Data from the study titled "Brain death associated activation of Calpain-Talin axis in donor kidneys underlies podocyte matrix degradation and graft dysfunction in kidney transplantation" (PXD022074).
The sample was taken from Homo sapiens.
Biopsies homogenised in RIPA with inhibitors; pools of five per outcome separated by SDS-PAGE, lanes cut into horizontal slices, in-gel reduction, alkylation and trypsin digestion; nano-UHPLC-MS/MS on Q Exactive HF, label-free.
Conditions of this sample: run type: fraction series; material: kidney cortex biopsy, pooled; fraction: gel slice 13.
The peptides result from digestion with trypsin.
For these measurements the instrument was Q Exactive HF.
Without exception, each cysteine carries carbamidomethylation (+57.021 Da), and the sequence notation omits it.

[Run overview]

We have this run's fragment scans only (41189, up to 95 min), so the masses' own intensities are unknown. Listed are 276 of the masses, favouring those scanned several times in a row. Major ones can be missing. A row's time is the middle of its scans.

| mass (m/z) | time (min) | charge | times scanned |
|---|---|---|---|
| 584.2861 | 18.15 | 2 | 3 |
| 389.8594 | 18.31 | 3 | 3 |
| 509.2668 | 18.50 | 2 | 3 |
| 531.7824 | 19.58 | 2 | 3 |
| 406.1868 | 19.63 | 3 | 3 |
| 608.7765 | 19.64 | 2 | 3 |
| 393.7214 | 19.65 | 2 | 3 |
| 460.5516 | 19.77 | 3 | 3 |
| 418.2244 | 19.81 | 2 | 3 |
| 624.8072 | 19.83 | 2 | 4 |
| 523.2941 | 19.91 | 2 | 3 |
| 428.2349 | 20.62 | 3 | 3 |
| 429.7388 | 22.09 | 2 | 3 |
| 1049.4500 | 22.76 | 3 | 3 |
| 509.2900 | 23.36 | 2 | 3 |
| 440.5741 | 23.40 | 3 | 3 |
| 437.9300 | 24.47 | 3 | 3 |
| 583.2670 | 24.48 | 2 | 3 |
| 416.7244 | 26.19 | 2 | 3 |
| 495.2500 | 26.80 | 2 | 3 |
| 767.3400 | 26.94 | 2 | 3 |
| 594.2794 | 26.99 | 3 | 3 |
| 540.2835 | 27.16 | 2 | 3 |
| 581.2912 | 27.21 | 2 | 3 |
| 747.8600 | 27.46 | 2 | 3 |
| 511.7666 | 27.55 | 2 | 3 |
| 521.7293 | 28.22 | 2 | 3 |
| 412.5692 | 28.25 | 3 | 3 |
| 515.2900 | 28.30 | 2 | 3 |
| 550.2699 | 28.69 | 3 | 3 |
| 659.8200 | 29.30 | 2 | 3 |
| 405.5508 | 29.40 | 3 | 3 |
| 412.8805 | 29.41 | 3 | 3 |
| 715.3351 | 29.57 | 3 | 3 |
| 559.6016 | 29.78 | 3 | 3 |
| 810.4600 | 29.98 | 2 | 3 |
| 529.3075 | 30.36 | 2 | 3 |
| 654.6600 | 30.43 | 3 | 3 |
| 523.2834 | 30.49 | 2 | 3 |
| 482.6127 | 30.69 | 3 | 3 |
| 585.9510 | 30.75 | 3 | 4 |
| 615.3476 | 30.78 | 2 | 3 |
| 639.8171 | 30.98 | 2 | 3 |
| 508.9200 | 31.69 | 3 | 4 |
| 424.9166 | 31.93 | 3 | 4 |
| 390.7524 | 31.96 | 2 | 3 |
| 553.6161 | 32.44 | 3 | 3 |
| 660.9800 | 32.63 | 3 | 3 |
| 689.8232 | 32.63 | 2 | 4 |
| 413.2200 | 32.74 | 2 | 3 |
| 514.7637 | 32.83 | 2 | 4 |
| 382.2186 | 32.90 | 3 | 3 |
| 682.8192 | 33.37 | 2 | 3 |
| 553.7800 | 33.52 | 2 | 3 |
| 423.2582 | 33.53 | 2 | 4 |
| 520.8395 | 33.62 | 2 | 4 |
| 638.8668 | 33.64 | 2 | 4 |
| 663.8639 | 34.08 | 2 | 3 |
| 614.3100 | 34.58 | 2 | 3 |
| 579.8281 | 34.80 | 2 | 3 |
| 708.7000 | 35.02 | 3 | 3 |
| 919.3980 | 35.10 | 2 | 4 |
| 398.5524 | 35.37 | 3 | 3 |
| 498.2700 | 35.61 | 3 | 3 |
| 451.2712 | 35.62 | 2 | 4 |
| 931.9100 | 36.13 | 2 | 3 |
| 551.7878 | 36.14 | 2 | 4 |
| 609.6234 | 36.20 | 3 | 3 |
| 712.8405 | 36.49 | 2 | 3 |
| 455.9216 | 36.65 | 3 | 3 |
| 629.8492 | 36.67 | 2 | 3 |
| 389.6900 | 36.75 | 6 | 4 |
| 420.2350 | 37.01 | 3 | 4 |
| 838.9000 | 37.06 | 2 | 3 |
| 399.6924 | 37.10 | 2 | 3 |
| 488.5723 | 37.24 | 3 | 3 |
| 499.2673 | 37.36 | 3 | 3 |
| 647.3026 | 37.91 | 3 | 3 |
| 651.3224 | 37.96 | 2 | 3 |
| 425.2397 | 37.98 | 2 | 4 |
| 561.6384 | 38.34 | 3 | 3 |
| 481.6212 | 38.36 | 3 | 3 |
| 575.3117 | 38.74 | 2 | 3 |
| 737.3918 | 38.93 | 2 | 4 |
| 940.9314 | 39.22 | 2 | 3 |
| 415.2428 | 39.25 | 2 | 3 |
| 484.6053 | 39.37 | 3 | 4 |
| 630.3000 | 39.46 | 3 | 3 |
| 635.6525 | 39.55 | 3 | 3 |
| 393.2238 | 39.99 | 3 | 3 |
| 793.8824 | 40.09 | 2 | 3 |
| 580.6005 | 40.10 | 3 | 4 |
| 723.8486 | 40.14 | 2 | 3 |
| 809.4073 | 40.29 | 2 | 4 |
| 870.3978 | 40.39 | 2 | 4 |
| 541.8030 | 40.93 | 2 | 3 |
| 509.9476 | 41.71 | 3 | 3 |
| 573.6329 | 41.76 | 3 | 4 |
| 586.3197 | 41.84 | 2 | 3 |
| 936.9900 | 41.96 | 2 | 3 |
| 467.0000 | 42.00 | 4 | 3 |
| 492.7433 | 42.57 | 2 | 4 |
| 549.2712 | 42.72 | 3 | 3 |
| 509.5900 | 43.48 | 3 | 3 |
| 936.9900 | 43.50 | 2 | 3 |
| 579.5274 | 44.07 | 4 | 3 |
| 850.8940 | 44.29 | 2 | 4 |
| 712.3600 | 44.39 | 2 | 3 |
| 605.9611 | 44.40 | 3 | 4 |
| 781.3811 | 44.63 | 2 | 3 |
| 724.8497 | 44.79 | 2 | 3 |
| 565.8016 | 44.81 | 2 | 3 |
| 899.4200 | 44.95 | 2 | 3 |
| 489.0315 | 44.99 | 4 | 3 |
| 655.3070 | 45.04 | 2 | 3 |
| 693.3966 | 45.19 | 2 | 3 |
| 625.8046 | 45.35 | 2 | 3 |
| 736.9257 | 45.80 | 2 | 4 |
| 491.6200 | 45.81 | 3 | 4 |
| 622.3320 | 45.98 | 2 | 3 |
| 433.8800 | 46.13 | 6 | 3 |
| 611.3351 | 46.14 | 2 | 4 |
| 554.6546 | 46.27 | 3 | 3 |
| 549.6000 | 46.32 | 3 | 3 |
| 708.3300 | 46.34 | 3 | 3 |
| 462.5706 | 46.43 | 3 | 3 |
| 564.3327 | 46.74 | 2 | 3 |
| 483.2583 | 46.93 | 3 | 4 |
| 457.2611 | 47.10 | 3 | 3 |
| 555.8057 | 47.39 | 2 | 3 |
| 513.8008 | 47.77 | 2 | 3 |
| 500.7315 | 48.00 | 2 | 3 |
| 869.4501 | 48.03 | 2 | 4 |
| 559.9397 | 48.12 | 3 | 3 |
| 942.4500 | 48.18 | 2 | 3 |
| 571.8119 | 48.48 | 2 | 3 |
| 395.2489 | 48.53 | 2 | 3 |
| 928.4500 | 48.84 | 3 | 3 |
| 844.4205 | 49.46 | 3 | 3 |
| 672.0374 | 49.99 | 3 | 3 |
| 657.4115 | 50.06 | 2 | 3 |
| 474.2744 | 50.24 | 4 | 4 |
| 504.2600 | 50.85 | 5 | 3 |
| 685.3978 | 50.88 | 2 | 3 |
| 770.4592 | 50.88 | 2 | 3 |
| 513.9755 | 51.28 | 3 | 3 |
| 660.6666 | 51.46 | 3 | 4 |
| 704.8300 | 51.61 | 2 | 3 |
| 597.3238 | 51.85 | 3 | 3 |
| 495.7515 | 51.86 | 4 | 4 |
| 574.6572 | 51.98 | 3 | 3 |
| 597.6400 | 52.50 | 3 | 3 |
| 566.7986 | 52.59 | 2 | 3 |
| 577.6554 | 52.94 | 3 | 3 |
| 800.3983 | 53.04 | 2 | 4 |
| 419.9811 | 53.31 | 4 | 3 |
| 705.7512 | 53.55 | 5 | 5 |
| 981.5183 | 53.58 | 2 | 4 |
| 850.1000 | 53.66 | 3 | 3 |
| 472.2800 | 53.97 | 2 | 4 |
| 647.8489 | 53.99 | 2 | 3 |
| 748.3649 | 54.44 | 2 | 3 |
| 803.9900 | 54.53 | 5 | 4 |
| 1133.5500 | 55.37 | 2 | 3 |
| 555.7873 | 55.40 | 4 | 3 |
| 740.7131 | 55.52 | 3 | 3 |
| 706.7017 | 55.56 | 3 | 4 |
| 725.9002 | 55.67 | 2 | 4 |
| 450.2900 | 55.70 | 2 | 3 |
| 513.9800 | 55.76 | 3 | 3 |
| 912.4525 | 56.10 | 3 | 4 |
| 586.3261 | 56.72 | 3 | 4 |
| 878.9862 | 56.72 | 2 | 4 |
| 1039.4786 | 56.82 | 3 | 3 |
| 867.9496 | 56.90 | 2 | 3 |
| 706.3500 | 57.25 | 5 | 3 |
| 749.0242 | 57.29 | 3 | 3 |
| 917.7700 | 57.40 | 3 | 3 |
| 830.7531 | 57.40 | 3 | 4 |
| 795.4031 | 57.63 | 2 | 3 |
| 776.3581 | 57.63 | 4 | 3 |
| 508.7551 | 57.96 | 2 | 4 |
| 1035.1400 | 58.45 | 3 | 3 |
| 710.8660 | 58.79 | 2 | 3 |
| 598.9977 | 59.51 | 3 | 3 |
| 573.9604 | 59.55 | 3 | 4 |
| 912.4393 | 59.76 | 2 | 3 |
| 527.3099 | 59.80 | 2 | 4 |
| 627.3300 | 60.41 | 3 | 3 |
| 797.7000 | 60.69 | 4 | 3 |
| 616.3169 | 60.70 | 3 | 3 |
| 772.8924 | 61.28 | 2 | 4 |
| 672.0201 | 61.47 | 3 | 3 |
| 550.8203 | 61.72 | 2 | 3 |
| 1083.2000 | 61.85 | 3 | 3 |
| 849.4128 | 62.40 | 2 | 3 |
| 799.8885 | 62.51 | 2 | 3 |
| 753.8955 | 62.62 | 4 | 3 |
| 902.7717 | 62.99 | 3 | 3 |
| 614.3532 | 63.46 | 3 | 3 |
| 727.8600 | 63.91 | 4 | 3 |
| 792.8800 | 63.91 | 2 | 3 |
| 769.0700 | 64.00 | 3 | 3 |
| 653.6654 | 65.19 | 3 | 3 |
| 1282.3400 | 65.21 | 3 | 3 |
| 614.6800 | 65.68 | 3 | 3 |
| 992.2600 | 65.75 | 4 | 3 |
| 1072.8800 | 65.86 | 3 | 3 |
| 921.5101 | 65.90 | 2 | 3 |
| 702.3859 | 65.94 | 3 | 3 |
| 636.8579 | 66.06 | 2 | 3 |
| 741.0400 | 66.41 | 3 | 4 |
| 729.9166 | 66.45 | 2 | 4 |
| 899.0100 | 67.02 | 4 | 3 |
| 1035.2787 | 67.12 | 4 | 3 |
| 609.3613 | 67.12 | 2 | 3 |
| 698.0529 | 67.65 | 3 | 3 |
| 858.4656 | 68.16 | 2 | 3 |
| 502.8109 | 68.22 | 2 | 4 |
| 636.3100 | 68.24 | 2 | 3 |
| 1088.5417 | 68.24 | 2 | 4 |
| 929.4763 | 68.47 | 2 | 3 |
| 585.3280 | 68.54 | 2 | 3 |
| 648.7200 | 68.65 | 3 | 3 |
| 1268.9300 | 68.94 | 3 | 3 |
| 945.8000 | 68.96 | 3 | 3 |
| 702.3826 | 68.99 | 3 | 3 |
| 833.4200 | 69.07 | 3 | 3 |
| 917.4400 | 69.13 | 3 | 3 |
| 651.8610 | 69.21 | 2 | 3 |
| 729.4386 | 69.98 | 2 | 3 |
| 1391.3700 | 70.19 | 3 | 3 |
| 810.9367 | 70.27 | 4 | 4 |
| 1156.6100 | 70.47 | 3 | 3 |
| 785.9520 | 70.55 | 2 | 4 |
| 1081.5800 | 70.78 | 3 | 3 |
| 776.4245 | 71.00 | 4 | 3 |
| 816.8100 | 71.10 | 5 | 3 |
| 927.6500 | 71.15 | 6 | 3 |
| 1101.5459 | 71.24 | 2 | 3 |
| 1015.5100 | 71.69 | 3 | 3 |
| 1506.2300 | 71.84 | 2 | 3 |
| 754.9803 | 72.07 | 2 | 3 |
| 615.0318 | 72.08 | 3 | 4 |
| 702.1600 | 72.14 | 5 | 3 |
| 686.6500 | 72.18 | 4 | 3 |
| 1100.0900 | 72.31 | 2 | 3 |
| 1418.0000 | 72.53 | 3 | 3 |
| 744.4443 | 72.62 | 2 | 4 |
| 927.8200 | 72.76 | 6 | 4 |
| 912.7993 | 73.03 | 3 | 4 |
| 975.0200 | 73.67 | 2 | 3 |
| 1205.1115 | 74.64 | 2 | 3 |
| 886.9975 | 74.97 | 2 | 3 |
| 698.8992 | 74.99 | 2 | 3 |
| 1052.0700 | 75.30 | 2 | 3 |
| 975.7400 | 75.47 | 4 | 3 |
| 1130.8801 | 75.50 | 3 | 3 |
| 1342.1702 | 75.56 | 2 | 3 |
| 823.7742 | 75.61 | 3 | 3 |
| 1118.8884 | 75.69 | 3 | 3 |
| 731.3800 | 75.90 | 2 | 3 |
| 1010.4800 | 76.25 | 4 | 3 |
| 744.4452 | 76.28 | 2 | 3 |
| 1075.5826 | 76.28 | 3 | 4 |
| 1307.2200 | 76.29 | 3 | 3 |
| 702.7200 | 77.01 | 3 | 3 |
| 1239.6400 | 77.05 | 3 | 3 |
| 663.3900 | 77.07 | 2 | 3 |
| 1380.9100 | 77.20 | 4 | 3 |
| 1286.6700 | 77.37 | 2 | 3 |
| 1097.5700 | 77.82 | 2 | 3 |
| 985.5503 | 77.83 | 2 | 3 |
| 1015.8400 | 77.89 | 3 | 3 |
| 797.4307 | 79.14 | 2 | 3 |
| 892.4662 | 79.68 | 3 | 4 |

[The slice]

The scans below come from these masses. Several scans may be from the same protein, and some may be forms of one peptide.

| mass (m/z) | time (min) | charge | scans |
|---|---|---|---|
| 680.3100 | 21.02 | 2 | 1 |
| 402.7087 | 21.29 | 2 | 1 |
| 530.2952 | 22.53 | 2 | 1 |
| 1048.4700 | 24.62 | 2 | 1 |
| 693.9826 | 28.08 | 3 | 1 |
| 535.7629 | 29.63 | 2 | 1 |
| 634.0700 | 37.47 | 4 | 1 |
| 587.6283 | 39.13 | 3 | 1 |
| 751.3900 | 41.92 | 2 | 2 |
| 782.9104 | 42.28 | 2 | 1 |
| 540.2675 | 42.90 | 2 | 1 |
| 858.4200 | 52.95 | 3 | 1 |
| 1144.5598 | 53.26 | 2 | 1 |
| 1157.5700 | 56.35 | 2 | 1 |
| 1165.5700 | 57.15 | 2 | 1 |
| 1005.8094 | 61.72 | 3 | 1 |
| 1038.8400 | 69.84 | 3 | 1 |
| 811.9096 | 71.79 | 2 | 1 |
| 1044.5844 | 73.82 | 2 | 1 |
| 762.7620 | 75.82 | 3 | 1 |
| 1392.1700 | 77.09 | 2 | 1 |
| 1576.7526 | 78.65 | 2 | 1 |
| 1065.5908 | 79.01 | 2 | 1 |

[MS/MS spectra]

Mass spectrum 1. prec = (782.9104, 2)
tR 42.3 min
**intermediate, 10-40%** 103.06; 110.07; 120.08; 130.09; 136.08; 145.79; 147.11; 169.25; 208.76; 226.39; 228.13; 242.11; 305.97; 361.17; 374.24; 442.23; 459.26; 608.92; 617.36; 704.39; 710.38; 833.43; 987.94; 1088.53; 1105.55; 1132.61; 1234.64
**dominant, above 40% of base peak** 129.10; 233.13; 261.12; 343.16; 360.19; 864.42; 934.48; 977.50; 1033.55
Suggested sequence: STATVQICSGSVNLK
P(correct): 90%
Protein: Protein odr-4 homolog (ODR4, Q5SWX8)
Assigned peaks:
y1: 147.11
y3: 374.24
y6: 617.36
y7: 704.39
y8: 864.42
y9: 977.50
y10: 1105.55
b4: 361.17
y1-18: 129.10
y1-17: 130.09
y10-17: 1088.53
b3-18: 242.11
b4-18: 343.16
b5-18: 442.23

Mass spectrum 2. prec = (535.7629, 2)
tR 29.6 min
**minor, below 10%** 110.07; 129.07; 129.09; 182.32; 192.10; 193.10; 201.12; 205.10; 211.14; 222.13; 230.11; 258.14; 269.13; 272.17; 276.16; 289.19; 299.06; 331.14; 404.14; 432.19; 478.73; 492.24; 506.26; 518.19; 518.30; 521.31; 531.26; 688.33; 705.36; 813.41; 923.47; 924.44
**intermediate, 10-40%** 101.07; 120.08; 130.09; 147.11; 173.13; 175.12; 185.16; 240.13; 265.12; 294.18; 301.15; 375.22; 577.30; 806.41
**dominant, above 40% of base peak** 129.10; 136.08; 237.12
Suggested sequence: TYTQAMVEK
P(correct): 99%
Protein: Protein FAM151A (FAM151A, Q8WW52)
Assigned peaks:
y1: 147.11
y2: 276.16
y3: 375.22
y4: 506.26
y5: 577.30
y6: 705.36
y7: 806.41
b2: 265.12
y1-18: 129.10
y1-17: 130.09
y2-18: 258.14
y6-17: 688.33
a2: 237.12
internal-TQ: 230.11
internal-TQA: 301.15
internal-QAM: 331.14
internal-TQAM: 432.19
imm(Q): 101.07
imm(Y): 136.08

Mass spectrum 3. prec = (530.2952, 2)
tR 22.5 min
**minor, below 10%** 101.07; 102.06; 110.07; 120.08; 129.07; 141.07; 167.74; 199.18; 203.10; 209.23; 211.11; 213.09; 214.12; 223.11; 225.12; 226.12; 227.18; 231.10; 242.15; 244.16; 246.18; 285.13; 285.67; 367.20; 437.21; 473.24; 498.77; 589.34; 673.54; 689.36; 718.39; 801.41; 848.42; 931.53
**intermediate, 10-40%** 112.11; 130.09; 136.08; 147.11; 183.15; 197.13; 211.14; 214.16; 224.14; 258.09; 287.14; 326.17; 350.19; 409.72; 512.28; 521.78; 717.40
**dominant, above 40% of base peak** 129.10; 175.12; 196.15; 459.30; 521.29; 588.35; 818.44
Suggested sequence: QLTEEGKVR
P(correct): 99%
Protein: Protein FAM151A (FAM151A, Q8WW52)
Assigned peaks:
y1: 175.12
y4: 459.30
y5: 588.35
y7: 818.44
y7(2+): 409.72
y8: 931.53
b2: 242.15
y5-18(2+): 285.67
y6-18(2+): 350.19
y7-17: 801.41
b2-18: 224.14
b2-17: 225.12
b3-17: 326.17
a1: 101.07
a2: 214.16
p-18(2+): 521.29
p-17(2+): 521.78
internal-TE-28: 203.10
internal-TE-18: 213.09
internal-TE: 231.10
imm(E): 102.06

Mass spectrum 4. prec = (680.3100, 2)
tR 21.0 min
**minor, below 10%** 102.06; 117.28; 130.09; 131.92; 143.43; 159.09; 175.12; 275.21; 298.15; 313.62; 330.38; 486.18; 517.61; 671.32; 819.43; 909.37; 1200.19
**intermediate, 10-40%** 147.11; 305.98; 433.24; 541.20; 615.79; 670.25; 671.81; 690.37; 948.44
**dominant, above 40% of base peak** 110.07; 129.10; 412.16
Suggested sequence: (pyro)-QYHEEKETGQK
P(correct): 99%
Protein: Endoplasmic reticulum lectin 1 (ERLEC1, Q96DZ1)
Assigned peaks:
y1: 147.11
y4: 433.24
y6: 690.37
y7: 819.43
y8: 948.44
b3: 412.16
b4: 541.20
b5: 670.25
y1-18: 129.10
y1-17: 130.09
y10-18(2+): 615.79
b7-18: 909.37
p-17(2+): 671.81
imm(E): 102.06
imm(H): 110.07

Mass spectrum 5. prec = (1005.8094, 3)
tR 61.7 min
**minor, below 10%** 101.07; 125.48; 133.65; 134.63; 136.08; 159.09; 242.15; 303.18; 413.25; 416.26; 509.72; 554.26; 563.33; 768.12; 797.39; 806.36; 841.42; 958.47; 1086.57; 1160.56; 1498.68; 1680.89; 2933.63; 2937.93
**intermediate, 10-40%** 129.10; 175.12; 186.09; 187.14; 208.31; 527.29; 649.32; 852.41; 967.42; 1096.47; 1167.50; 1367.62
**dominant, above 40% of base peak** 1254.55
Suggested sequence: ANKVNWQSYLQGQMISAEDCEFIQR
P(correct): 99%
Protein: V-type proton ATPase subunit H (ATP6V1H, Q9UI12)
Assigned peaks:
y1: 175.12
y2: 303.18
y3: 416.26
y4: 563.33
y6: 852.41
y7: 967.42
y8: 1096.47
y9: 1167.50
y10: 1254.55
y11: 1367.62
y12: 1498.68
b2: 186.09
b4: 413.25
b5: 527.29
b7: 841.42
internal-LQ: 242.15
imm(Q): 101.07
imm(Y): 136.08
imm(W): 159.09

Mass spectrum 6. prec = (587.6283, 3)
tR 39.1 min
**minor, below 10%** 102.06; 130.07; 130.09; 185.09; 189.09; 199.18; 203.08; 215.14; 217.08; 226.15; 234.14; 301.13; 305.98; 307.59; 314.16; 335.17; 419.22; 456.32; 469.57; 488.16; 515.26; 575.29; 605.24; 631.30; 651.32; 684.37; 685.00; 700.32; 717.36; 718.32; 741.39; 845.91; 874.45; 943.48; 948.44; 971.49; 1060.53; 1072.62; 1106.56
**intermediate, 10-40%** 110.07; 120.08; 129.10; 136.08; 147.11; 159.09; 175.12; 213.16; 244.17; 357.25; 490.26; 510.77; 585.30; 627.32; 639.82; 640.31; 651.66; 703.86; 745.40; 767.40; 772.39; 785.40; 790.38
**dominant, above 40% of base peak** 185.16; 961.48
Suggested sequence: RDALEVTWYHAANSK
P(correct): 99%
Protein: Protein FAM151A (FAM151A, Q8WW52)
Assigned peaks:
y1: 147.11
y2: 234.14
y4: 419.22
y5: 490.26
y6: 627.32
y6(2+): 314.16
y7: 790.38
b5: 585.30
b6: 684.37
b7: 785.40
b8: 971.49
y1-18: 129.10
y1-17: 130.09
b7-18: 767.40
imm(E): 102.06
imm(H): 110.07
imm(Y): 136.08
imm(W): 159.09
Probable co-eluting peptide: LVSESSDVLPK, 2+, precursor 587.32. Ions: b2 213.16, y2 244.17, y3 357.25, y4 456.32, b7 718.32, y7 745.40, y8 874.45, y9 961.48

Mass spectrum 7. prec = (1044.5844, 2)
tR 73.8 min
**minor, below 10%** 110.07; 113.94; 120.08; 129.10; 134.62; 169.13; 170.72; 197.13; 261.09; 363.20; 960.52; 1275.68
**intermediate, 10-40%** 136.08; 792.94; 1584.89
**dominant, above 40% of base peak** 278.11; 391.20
Suggested sequence: YNIIPVLSDILQESVKEK
P(correct): 60%
Protein: V-type proton ATPase subunit H (ATP6V1H, Q9UI12), if the peptide is right
Assigned peaks:
y11: 1275.68
y14: 1584.89
y14(2+): 792.94
b2: 278.11
b3: 391.20
y1-18: 129.10
b2-17: 261.09
a3: 363.20
internal-PV-28: 169.13
internal-PV: 197.13
imm(Y): 136.08

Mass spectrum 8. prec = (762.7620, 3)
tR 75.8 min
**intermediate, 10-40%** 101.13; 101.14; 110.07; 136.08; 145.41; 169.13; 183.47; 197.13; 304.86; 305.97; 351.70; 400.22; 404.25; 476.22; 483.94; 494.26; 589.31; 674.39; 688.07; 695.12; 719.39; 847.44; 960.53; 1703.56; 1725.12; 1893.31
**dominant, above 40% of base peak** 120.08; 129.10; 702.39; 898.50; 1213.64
Suggested sequence: (ac)-RYNIIPVLSDILQESVKEK
P(correct): 85%
Protein: V-type proton ATPase subunit H (ATP6V1H, Q9UI12)
Assigned peaks:
y3: 404.25
y6: 719.39
y7: 847.44
y8: 960.53
b3: 476.22
b4: 589.31
b5: 702.39
b5(2+): 351.70
b6(2+): 400.22
b7: 898.50
b10: 1213.64
y1-18: 129.10
a5: 674.39
internal-PV-28: 169.13
internal-PV: 197.13
imm(Y): 136.08

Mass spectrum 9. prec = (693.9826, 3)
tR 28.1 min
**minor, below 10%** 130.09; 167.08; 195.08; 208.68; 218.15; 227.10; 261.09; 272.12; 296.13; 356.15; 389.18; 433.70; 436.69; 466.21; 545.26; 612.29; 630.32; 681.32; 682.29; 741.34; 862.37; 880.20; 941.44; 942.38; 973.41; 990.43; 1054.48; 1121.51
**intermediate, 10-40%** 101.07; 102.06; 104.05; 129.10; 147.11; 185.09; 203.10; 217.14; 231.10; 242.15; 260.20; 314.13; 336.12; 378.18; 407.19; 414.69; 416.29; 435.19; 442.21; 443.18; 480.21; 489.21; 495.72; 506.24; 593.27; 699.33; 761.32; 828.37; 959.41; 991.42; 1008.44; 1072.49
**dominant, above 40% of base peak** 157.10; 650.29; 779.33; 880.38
Suggested sequence: SPEEKQEMLQTEGSQCAK
P(correct): 99%
Protein: V-type proton ATPase subunit H (ATP6V1H, Q9UI12)
Assigned peaks:
y1: 147.11
y2: 218.15
y3: 378.18
y4: 506.24
y5: 593.27
y6: 650.29
y7: 779.33
y8: 880.38
y9: 1008.44
y10: 1121.51
b2: 185.09
b3: 314.13
b4: 443.18
b6: 699.33
b7: 828.37
b7(2+): 414.69
b8: 959.41
b8(2+): 480.21
b9: 1072.49
y1-18: 129.10
y1-17: 130.09
y4-17: 489.21
y7-18: 761.32
y8-18: 862.37
y9-18: 990.43
y9-17: 991.42
y9-18(2+): 495.72
b2-18: 167.08
b3-18: 296.13
b6-18: 681.32
b6-17: 682.29
b8-17: 942.38
b9-18: 1054.48
a2: 157.10
internal-TE-28: 203.10
internal-PE: 227.10
internal-TE: 231.10
internal-LQ: 242.15
internal-EM: 261.09
internal-PEEKQ: 612.29
internal-PEEKQE: 741.34
imm(Q): 101.07
imm(E): 102.06
imm(M): 104.05

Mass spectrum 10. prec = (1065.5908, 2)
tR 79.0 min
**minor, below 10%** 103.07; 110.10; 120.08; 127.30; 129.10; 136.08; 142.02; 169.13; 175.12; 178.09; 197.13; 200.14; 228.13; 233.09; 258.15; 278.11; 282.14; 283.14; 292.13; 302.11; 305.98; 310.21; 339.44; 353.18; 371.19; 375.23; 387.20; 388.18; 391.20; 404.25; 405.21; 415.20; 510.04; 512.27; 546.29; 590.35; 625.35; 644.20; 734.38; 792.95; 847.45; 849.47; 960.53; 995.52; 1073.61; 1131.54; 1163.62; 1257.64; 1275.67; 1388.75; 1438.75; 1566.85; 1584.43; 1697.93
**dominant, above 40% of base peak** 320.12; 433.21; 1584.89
Against scan 8, the neutral mass is about 156.10 Da lighter. The peaks in common include scan 8's y3, y7 and y8. Shifted by that mass: that scan's b3 to 320.12 (b2 here), b4 to 433.21 (b3 here), b5 to 546.29 (b4 here).
Suggested sequence: (ac)-YNIIPVLSDILQESVKEK
P(correct): 80%
Protein: V-type proton ATPase subunit H (ATP6V1H, Q9UI12), if the peptide is right
Assigned peaks:
y3: 404.25
y5: 590.35
y7: 847.45
y8: 960.53
y9: 1073.61
y11: 1275.67
y12: 1388.75
y14: 1584.89
y14(2+): 792.95
y15(2+): 849.47
b2: 320.12
b3: 433.21
b4: 546.29
y1-18: 129.10
y2-18: 258.15
y14-18: 1566.85
b2-18: 302.11
b3-18: 415.20
a1: 178.09
a2: 292.13
a3: 405.21
internal-PV-28: 169.13
internal-PV: 197.13
internal-NI-28: 200.14
internal-NI: 228.13
internal-IPV: 310.21
internal-LQE-18: 353.18
internal-LQE: 371.19
internal-PVLSD: 512.27
internal-PVLSDI: 625.35
imm(Y): 136.08

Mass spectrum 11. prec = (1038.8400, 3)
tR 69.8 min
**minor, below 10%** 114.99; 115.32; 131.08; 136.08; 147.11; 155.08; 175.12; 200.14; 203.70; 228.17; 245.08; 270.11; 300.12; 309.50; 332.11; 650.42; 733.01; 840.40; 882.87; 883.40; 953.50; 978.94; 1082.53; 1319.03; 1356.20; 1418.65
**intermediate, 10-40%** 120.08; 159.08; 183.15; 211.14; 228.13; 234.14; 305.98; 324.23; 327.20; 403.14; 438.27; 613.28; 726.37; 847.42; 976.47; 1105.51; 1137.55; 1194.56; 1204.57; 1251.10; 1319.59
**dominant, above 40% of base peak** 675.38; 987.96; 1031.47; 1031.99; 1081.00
Suggested sequence: ASEDPLLNLVSPLGCEVDVEEGDLGRDSK picked at isotope +1
P(correct): 99%
Protein: Probable aminopeptidase NPEPL1 (NPEPL1, Q8NDH3)
Assigned peaks:
y1: 147.11
y2: 234.14
y6: 675.38
y8: 847.42
y9: 976.47
y10: 1105.51
y11: 1204.57
y12: 1319.59
y13: 1418.65
y16(2+): 882.87
y18(2+): 987.96
y19(2+): 1031.47
y20(2+): 1081.00
y21(2+): 1137.55
y22(2+): 1194.56
y23(2+): 1251.10
y25(2+): 1356.20
b2: 159.08
b4: 403.14
b6: 613.28
b7: 726.37
b8: 840.40
b9: 953.50
y18-18(2+): 978.94
b3-18: 270.11
a2: 131.08
internal-PL-28: 183.15
internal-LN-28: 200.14
internal-PL: 211.14
internal-LN: 228.13
internal-PLL: 324.23
internal-NLV: 327.20
internal-SED: 332.11
internal-PLLN: 438.27
internal-PLLNLV: 650.42

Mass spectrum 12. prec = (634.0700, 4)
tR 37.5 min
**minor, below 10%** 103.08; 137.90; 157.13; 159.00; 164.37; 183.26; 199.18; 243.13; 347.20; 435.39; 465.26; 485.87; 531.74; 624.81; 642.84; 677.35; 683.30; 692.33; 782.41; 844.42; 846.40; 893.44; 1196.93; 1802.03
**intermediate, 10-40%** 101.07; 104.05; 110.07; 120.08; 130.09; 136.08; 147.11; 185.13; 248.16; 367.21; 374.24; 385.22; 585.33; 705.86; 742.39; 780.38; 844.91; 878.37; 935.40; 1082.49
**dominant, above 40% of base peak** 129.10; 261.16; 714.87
Suggested sequence: KLLEGEESRLESGMQNM(ox)SIHTK
P(correct): 90%
Protein: Keratin, type II cytoskeletal 8 (KRT8, P05787) (or a close relative)
Assigned peaks:
y1: 147.11
y2: 248.16
y3: 385.22
y5: 585.33
y7: 846.40
b11(2+): 642.84
b13(2+): 714.87
b14(2+): 780.38
b15(2+): 844.42
y1-18: 129.10
y1-17: 130.09
y3-18: 367.21
y7-64: 782.41
b12-18(2+): 677.35
b13-18(2+): 705.86
imm(Q): 101.07
imm(M): 104.05
imm(H): 110.07
b15(2+) iso1: 844.91

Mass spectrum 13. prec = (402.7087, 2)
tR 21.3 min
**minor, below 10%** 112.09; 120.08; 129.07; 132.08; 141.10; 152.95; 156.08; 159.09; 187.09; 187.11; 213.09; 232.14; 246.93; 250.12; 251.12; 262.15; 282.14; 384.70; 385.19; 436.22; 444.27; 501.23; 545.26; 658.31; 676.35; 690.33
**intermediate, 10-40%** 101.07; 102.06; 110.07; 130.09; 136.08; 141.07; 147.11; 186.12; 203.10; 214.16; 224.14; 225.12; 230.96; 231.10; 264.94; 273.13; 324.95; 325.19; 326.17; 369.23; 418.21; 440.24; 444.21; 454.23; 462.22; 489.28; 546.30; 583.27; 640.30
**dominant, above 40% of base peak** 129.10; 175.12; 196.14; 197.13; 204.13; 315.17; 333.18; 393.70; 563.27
Against scan 3, the neutral mass is about 255.17 Da lighter. Moved by the same mass, divided by the ion's charge: scan 3's y4 to 204.13 (y2 here), y5 to 333.18 (y3 here), y7 to 563.27 (y5 here), y7(2+) to 282.14 (y5(2+) here), y8 to 676.35 (y6 here).
Suggested sequence: QLTEEGK
P(correct): 99%
Protein: Protein FAM151A (FAM151A, Q8WW52)
Assigned peaks:
y1: 147.11
y2: 204.13
y3: 333.18
y4: 462.22
y5: 563.27
y5(2+): 282.14
y6: 676.35
b6: 658.31
y1-18: 129.10
y1-17: 130.09
y2-18: 186.12
y2-17: 187.11
y3-18: 315.17
y4-18: 444.21
y5-18: 545.26
y5-18(2+): 273.13
b2-18: 224.14
b2-17: 225.12
b3-18: 325.19
b3-17: 326.17
b4-18: 454.23
b5-18: 583.27
b6-18: 640.30
a1: 101.07
a2: 214.16
p-18(2+): 393.70
internal-TE-28: 203.10
internal-TE-18: 213.09
internal-TE: 231.10
imm(E): 102.06

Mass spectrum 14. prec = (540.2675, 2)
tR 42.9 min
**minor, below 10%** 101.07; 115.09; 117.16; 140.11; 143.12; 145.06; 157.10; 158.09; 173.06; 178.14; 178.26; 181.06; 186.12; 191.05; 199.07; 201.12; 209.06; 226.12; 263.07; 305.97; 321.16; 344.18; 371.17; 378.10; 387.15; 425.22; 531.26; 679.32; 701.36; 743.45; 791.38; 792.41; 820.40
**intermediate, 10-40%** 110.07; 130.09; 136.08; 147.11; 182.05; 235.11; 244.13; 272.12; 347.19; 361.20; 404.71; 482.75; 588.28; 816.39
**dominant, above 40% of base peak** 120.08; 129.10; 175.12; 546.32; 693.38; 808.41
Suggested sequence: DGVDFGKWR
P(correct): 99%
Protein: Fructose-bisphosphate aldolase B (ALDOB, P05062)
Assigned peaks:
y1: 175.12
y2: 361.20
y4: 546.32
y5: 693.38
y5(2+): 347.19
y6: 808.41
y6(2+): 404.71
y8(2+): 482.75
b2: 173.06
b3: 272.12
b4: 387.15
y1-17: 158.09
y2-17: 344.18
y6-17: 791.38
a2: 145.06
a3: 244.13
p-18(2+): 531.26
internal-GV-28: 129.10
internal-GV: 157.10
internal-GK: 186.12
imm(F): 120.08
Probable co-eluting peptide: DM(ox)DLYSYR, 2+, precursor 539.73. Ions: b2 263.07, b3 378.10, y3 425.22, y4 588.28, y5 701.36, y6 816.39

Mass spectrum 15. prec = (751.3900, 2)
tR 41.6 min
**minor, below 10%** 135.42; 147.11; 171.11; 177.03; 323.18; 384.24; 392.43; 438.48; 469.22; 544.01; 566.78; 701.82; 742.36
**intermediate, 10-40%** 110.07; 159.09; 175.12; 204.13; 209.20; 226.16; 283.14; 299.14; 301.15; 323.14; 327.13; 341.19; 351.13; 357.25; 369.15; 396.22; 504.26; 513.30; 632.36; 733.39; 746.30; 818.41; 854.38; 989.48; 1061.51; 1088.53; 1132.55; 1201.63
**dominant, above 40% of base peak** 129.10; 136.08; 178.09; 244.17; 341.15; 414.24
Suggested sequence: DGKLVS(fo)ESSDVLPK
P(correct): 15%
Other candidates: DGKLVSES(fo)SDVLPK, probability 10%; DGKLVSESS(fo)DVLPK, probability 10%
The site of the modification is ambiguous.
Protein: Keratin, type II cytoskeletal 8 (KRT8, P05787) (or a close relative), if the peptide is right
Assigned peaks under the best match:
y1: 147.11
y2: 244.17
y3: 357.25
y9: 989.48
y11: 1201.63
b3: 301.15
b4: 414.24
b5: 513.30
y1-18: 129.10
y2-18: 226.16
b3-18: 283.14
b4-18: 396.22

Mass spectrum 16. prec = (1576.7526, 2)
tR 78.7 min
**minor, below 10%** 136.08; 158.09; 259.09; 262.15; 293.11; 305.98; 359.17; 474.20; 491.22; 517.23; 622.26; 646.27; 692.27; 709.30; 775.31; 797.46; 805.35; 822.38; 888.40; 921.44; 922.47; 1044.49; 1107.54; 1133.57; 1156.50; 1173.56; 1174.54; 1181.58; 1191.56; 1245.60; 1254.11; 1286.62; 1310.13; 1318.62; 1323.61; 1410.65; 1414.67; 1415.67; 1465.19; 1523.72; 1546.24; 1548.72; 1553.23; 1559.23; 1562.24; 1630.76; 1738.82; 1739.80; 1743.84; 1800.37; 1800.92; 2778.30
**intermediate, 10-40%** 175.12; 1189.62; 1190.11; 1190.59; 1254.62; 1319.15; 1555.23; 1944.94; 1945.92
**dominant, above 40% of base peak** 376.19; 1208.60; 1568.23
Suggested sequence: (pyro)-QLYEEEIRELQSQISDTSVVLSMDNSR
P(correct): 99%
Protein: Keratin, type II cytoskeletal 8 (KRT8, P05787) (or a close relative)
Assigned peaks:
y1: 175.12
y2: 262.15
y3: 376.19
y4: 491.22
y5: 622.26
y6: 709.30
y7: 822.38
y8: 921.44
y10: 1107.54
y11: 1208.60
y12: 1323.61
y13: 1410.65
y14: 1523.72
y16: 1738.82
y21(2+): 1189.62
y22(2+): 1254.11
y23(2+): 1318.62
b4: 517.23
b5: 646.27
b6: 775.31
b7: 888.40
b8: 1044.49
b9: 1173.56
b10: 1286.62
b11: 1414.67
b16: 1944.94
y1-17: 158.09
y3-17: 359.17
y4-17: 474.20
y6-17: 692.27
y7-17: 805.35
y11-18: 1190.59
y11-17: 1191.56
y22-17(2+): 1245.60
y23-17(2+): 1310.13
b9-17: 1156.50
p-17(2+): 1568.23
internal-EE: 259.09
internal-YE: 293.11
imm(Y): 136.08
b11 iso1: 1415.67

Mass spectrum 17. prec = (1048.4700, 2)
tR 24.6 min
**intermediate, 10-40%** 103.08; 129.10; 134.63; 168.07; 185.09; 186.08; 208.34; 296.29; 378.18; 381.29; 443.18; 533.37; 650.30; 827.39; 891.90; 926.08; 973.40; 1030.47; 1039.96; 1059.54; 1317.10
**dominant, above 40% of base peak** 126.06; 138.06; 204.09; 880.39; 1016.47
Against scan 9, this peptide measures about 16.00 Da heavier. The peaks in common include scan 9's b2, b4, y3, y6 and y8.
Suggested sequence: SPEEKQEM(ox)LQTEGSQCAK
P(correct): 90%
Protein: V-type proton ATPase subunit H (ATP6V1H, Q9UI12)
Assigned peaks:
y3: 378.18
y6: 650.30
y8: 880.39
y14(2+): 827.39
y15(2+): 891.90
b2: 185.09
b4: 443.18
y1-18: 129.10
p-64(2+): 1016.47
p-17(2+): 1039.96

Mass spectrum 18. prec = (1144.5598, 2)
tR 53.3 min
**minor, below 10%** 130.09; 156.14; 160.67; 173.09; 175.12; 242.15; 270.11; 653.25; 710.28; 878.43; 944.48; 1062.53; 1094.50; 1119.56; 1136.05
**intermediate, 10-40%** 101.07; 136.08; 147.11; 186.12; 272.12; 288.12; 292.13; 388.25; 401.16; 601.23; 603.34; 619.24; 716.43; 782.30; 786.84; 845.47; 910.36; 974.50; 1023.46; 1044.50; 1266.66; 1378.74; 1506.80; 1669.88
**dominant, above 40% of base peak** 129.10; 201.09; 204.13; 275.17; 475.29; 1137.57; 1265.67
Suggested sequence: AEAESMYQIKYEELQSLAGK
P(correct): 99%
Protein: Keratin, type II cytoskeletal 8 (KRT8, P05787) (or a close relative)
Assigned peaks:
y1: 147.11
y2: 204.13
y3: 275.17
y4: 388.25
y5: 475.29
y6: 603.34
y7: 716.43
y8: 845.47
y9: 974.50
y10: 1137.57
y11: 1265.67
y12: 1378.74
y13: 1506.80
y14: 1669.88
y16(2+): 944.48
y18(2+): 1044.50
b2: 201.09
b3: 272.12
b4: 401.16
b6: 619.24
b7: 782.30
b8: 910.36
b13(2+): 786.84
y1-18: 129.10
y1-17: 130.09
y2-18: 186.12
y10-18: 1119.56
b6-18: 601.23
a2: 173.09
p-17(2+): 1136.05
internal-QI: 242.15
internal-AES-18: 270.11
internal-AES: 288.12
internal-YQ: 292.13
imm(Q): 101.07
imm(Y): 136.08

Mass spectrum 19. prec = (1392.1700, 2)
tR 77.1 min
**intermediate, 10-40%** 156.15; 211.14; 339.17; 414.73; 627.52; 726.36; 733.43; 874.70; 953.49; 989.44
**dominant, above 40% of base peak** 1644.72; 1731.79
Suggested sequence: ASEDPLLNLVSPLGCEVDVEEGDLGR
P(correct): 60%
Protein: Probable aminopeptidase NPEPL1 (NPEPL1, Q8NDH3), if the peptide is right
Assigned peaks:
y9: 989.44
y15: 1644.72
y16: 1731.79
b7: 726.36
b9: 953.49
internal-PL: 211.14

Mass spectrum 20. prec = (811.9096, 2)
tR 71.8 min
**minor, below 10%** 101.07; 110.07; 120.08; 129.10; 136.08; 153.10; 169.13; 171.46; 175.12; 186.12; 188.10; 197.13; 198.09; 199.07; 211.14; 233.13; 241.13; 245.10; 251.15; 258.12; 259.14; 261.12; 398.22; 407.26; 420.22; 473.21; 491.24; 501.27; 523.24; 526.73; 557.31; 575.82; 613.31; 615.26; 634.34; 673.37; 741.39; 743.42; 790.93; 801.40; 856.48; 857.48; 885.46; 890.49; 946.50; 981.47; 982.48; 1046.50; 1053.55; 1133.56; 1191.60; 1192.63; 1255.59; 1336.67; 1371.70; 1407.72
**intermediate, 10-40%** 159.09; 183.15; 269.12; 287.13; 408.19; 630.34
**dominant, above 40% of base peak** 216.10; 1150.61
Suggested sequence: NTAWPYFLPMLNR
P(correct): 99%
Protein: V-type proton ATPase subunit H (ATP6V1H, Q9UI12)
Assigned peaks:
y1: 175.12
y5: 630.34
y6: 743.42
y7: 890.49
y8: 1053.55
y9: 1150.61
y10: 1336.67
y11: 1407.72
b2: 216.10
b3: 287.13
b4: 473.21
y5-17: 613.31
b2-18: 198.09
b2-17: 199.07
b3-18: 269.12
a2: 188.10
a3: 259.14
internal-LP-28: 183.15
internal-LP: 211.14
internal-PY-28: 233.13
internal-AW: 258.12
internal-PY: 261.12
internal-PYF: 408.19
imm(F): 120.08
imm(Y): 136.08
imm(W): 159.09

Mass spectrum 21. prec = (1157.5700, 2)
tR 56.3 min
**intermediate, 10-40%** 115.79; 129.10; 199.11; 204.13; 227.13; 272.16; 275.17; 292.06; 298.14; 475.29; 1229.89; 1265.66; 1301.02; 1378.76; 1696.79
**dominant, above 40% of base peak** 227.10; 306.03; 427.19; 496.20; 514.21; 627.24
Suggested sequence: (+26)-AEAESMYQIKYEELQSLAGK
P(correct): 40%
Protein: Keratin, type II cytoskeletal 8 (KRT8, P05787) (or a close relative), if the peptide is right
Assigned peaks:
y2: 204.13
y3: 275.17
y5: 475.29
y11: 1265.66
y12: 1378.76
b2: 227.10
b3: 298.14
b4: 427.19
b5: 514.21
y1-18: 129.10
b5-18: 496.20
b6-18: 627.24
a2: 199.11
internal-SLA: 272.16

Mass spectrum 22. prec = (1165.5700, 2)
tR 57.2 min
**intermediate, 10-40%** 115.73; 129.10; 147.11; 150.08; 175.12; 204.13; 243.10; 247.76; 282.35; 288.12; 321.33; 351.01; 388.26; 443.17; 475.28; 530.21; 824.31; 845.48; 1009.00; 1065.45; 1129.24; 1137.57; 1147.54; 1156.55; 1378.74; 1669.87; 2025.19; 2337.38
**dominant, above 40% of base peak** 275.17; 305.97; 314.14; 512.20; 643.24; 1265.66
Against scan 18, the neutral mass is about 42.02 Da heavier. Shared peaks include scan 18's y3, y4, y5, y8, y10, y11, y12 and y14. Shifted by that mass: that scan's b3 to 314.14, b4 to 443.17, b7 to 824.31.
Suggested sequence: (ac)-AEAESMYQIKYEELQSLAGK
P(correct): 90%
Protein: Keratin, type II cytoskeletal 8 (KRT8, P05787) (or a close relative)
Assigned peaks:
y1: 147.11
y2: 204.13
y3: 275.17
y4: 388.26
y5: 475.28
y8: 845.48
y10: 1137.57
y11: 1265.66
y12: 1378.74
y14: 1669.87
y17(2+): 1009.00
b2: 243.10
b3: 314.14
b4: 443.17
b5: 530.21
b7: 824.31
b9: 1065.45
y1-18: 129.10
b5-18: 512.20
b6-18: 643.24
p-18(2+): 1156.55
internal-AES: 288.12

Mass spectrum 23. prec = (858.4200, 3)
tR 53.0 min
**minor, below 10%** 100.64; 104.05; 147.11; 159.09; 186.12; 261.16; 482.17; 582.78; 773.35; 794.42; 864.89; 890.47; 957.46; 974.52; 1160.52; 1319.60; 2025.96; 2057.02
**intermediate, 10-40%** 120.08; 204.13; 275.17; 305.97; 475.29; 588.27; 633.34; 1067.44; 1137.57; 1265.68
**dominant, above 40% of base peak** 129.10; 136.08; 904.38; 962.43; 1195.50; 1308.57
Suggested sequence: (ac)-SRAEAESMYQIKYEELQSLAGK
P(correct): 50%
Protein: Keratin, type II cytoskeletal 8 (KRT8, P05787) (or a close relative), if the peptide is right
Assigned peaks:
y1: 147.11
y2: 204.13
y3: 275.17
y5: 475.29
y9: 974.52
y10: 1137.57
y11: 1265.68
y11(2+): 633.34
b7: 773.35
b8: 904.38
b9: 1067.44
b10: 1195.50
b14(2+): 864.89
y1-18: 129.10
y2-18: 186.12
imm(M): 104.05
imm(Y): 136.08

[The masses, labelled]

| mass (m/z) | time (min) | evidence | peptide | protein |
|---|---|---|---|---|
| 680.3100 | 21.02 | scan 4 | (pyro)-QYHEEKETGQK | ERLEC1 |
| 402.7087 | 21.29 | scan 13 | QLTEEGK | FAM151A |
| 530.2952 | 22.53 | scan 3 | QLTEEGKVR | FAM151A |
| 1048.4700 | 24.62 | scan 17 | SPEEKQEM(ox)LQTEGSQCAK | ATP6V1H |
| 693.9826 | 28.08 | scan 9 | SPEEKQEMLQTEGSQCAK | ATP6V1H |
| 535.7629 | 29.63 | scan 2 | TYTQAMVEK | FAM151A |
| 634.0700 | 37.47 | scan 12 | KLLEGEESRLESGMQNM(ox)SIHTK | KRT8 (or a close relative) |
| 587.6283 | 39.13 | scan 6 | RDALEVTWYHAANSK | FAM151A |
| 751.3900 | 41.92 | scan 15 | DGKLVS(fo)ESSDVLPK (only a guess) | KRT8 (or a close relative), if the peptide is right |
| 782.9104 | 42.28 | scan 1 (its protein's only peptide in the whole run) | STATVQICSGSVNLK | ODR4 (rests on one peptide) |
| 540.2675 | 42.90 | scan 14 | DGVDFGKWR | ALDOB |
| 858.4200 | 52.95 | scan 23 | (ac)-SRAEAESMYQIKYEELQSLAGK (only a guess) | KRT8 (or a close relative), if the peptide is right |
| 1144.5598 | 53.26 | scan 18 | AEAESMYQIKYEELQSLAGK | KRT8 (or a close relative) |
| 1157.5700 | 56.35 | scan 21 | (+26)-AEAESMYQIKYEELQSLAGK (only a guess) | KRT8 (or a close relative), if the peptide is right |
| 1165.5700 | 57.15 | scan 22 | (ac)-AEAESMYQIKYEELQSLAGK | KRT8 (or a close relative) |
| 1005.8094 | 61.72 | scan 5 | ANKVNWQSYLQGQMISAEDCEFIQR | ATP6V1H |
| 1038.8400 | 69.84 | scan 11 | ASEDPLLNLVSPLGCEVDVEEGDLGRDSK picked at isotope +1 | NPEPL1 |
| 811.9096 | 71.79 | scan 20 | NTAWPYFLPMLNR | ATP6V1H |
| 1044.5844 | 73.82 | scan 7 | YNIIPVLSDILQESVKEK (uncertain) | ATP6V1H, if the peptide is right |
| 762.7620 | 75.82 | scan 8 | (ac)-RYNIIPVLSDILQESVKEK | ATP6V1H |
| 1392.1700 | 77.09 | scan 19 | ASEDPLLNLVSPLGCEVDVEEGDLGR (uncertain) | NPEPL1, if the peptide is right |
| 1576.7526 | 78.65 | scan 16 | (pyro)-QLYEEEIRELQSQISDTSVVLSMDNSR | KRT8 (or a close relative) |
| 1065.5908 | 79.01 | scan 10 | (ac)-YNIIPVLSDILQESVKEK (uncertain) | ATP6V1H, if the peptide is right |

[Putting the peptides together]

- Scans 2, 3, 6 and 13: 4 peptides of Protein FAM151A (FAM151A, Q8WW52). These scans cover residues 65-79, 159-167 and 222-230 of its 585 residues.
- Scans 5, 8, 9, 17 and 20: 4 peptides of V-type proton ATPase subunit H (ATP6V1H, Q9UI12). These scans cover residues 28-52, 58-75, 120-132 and 262-280 of its 483 residues. Scans 7 and 10 may belong here too.
- Scans 12, 16, 18 and 22: 3 peptides of Keratin, type II cytoskeletal 8 (KRT8, P05787). These scans cover residues 226-252, 276-295 and 393-414 of its 483 residues. Scans 15, 21 and 23 may belong here too.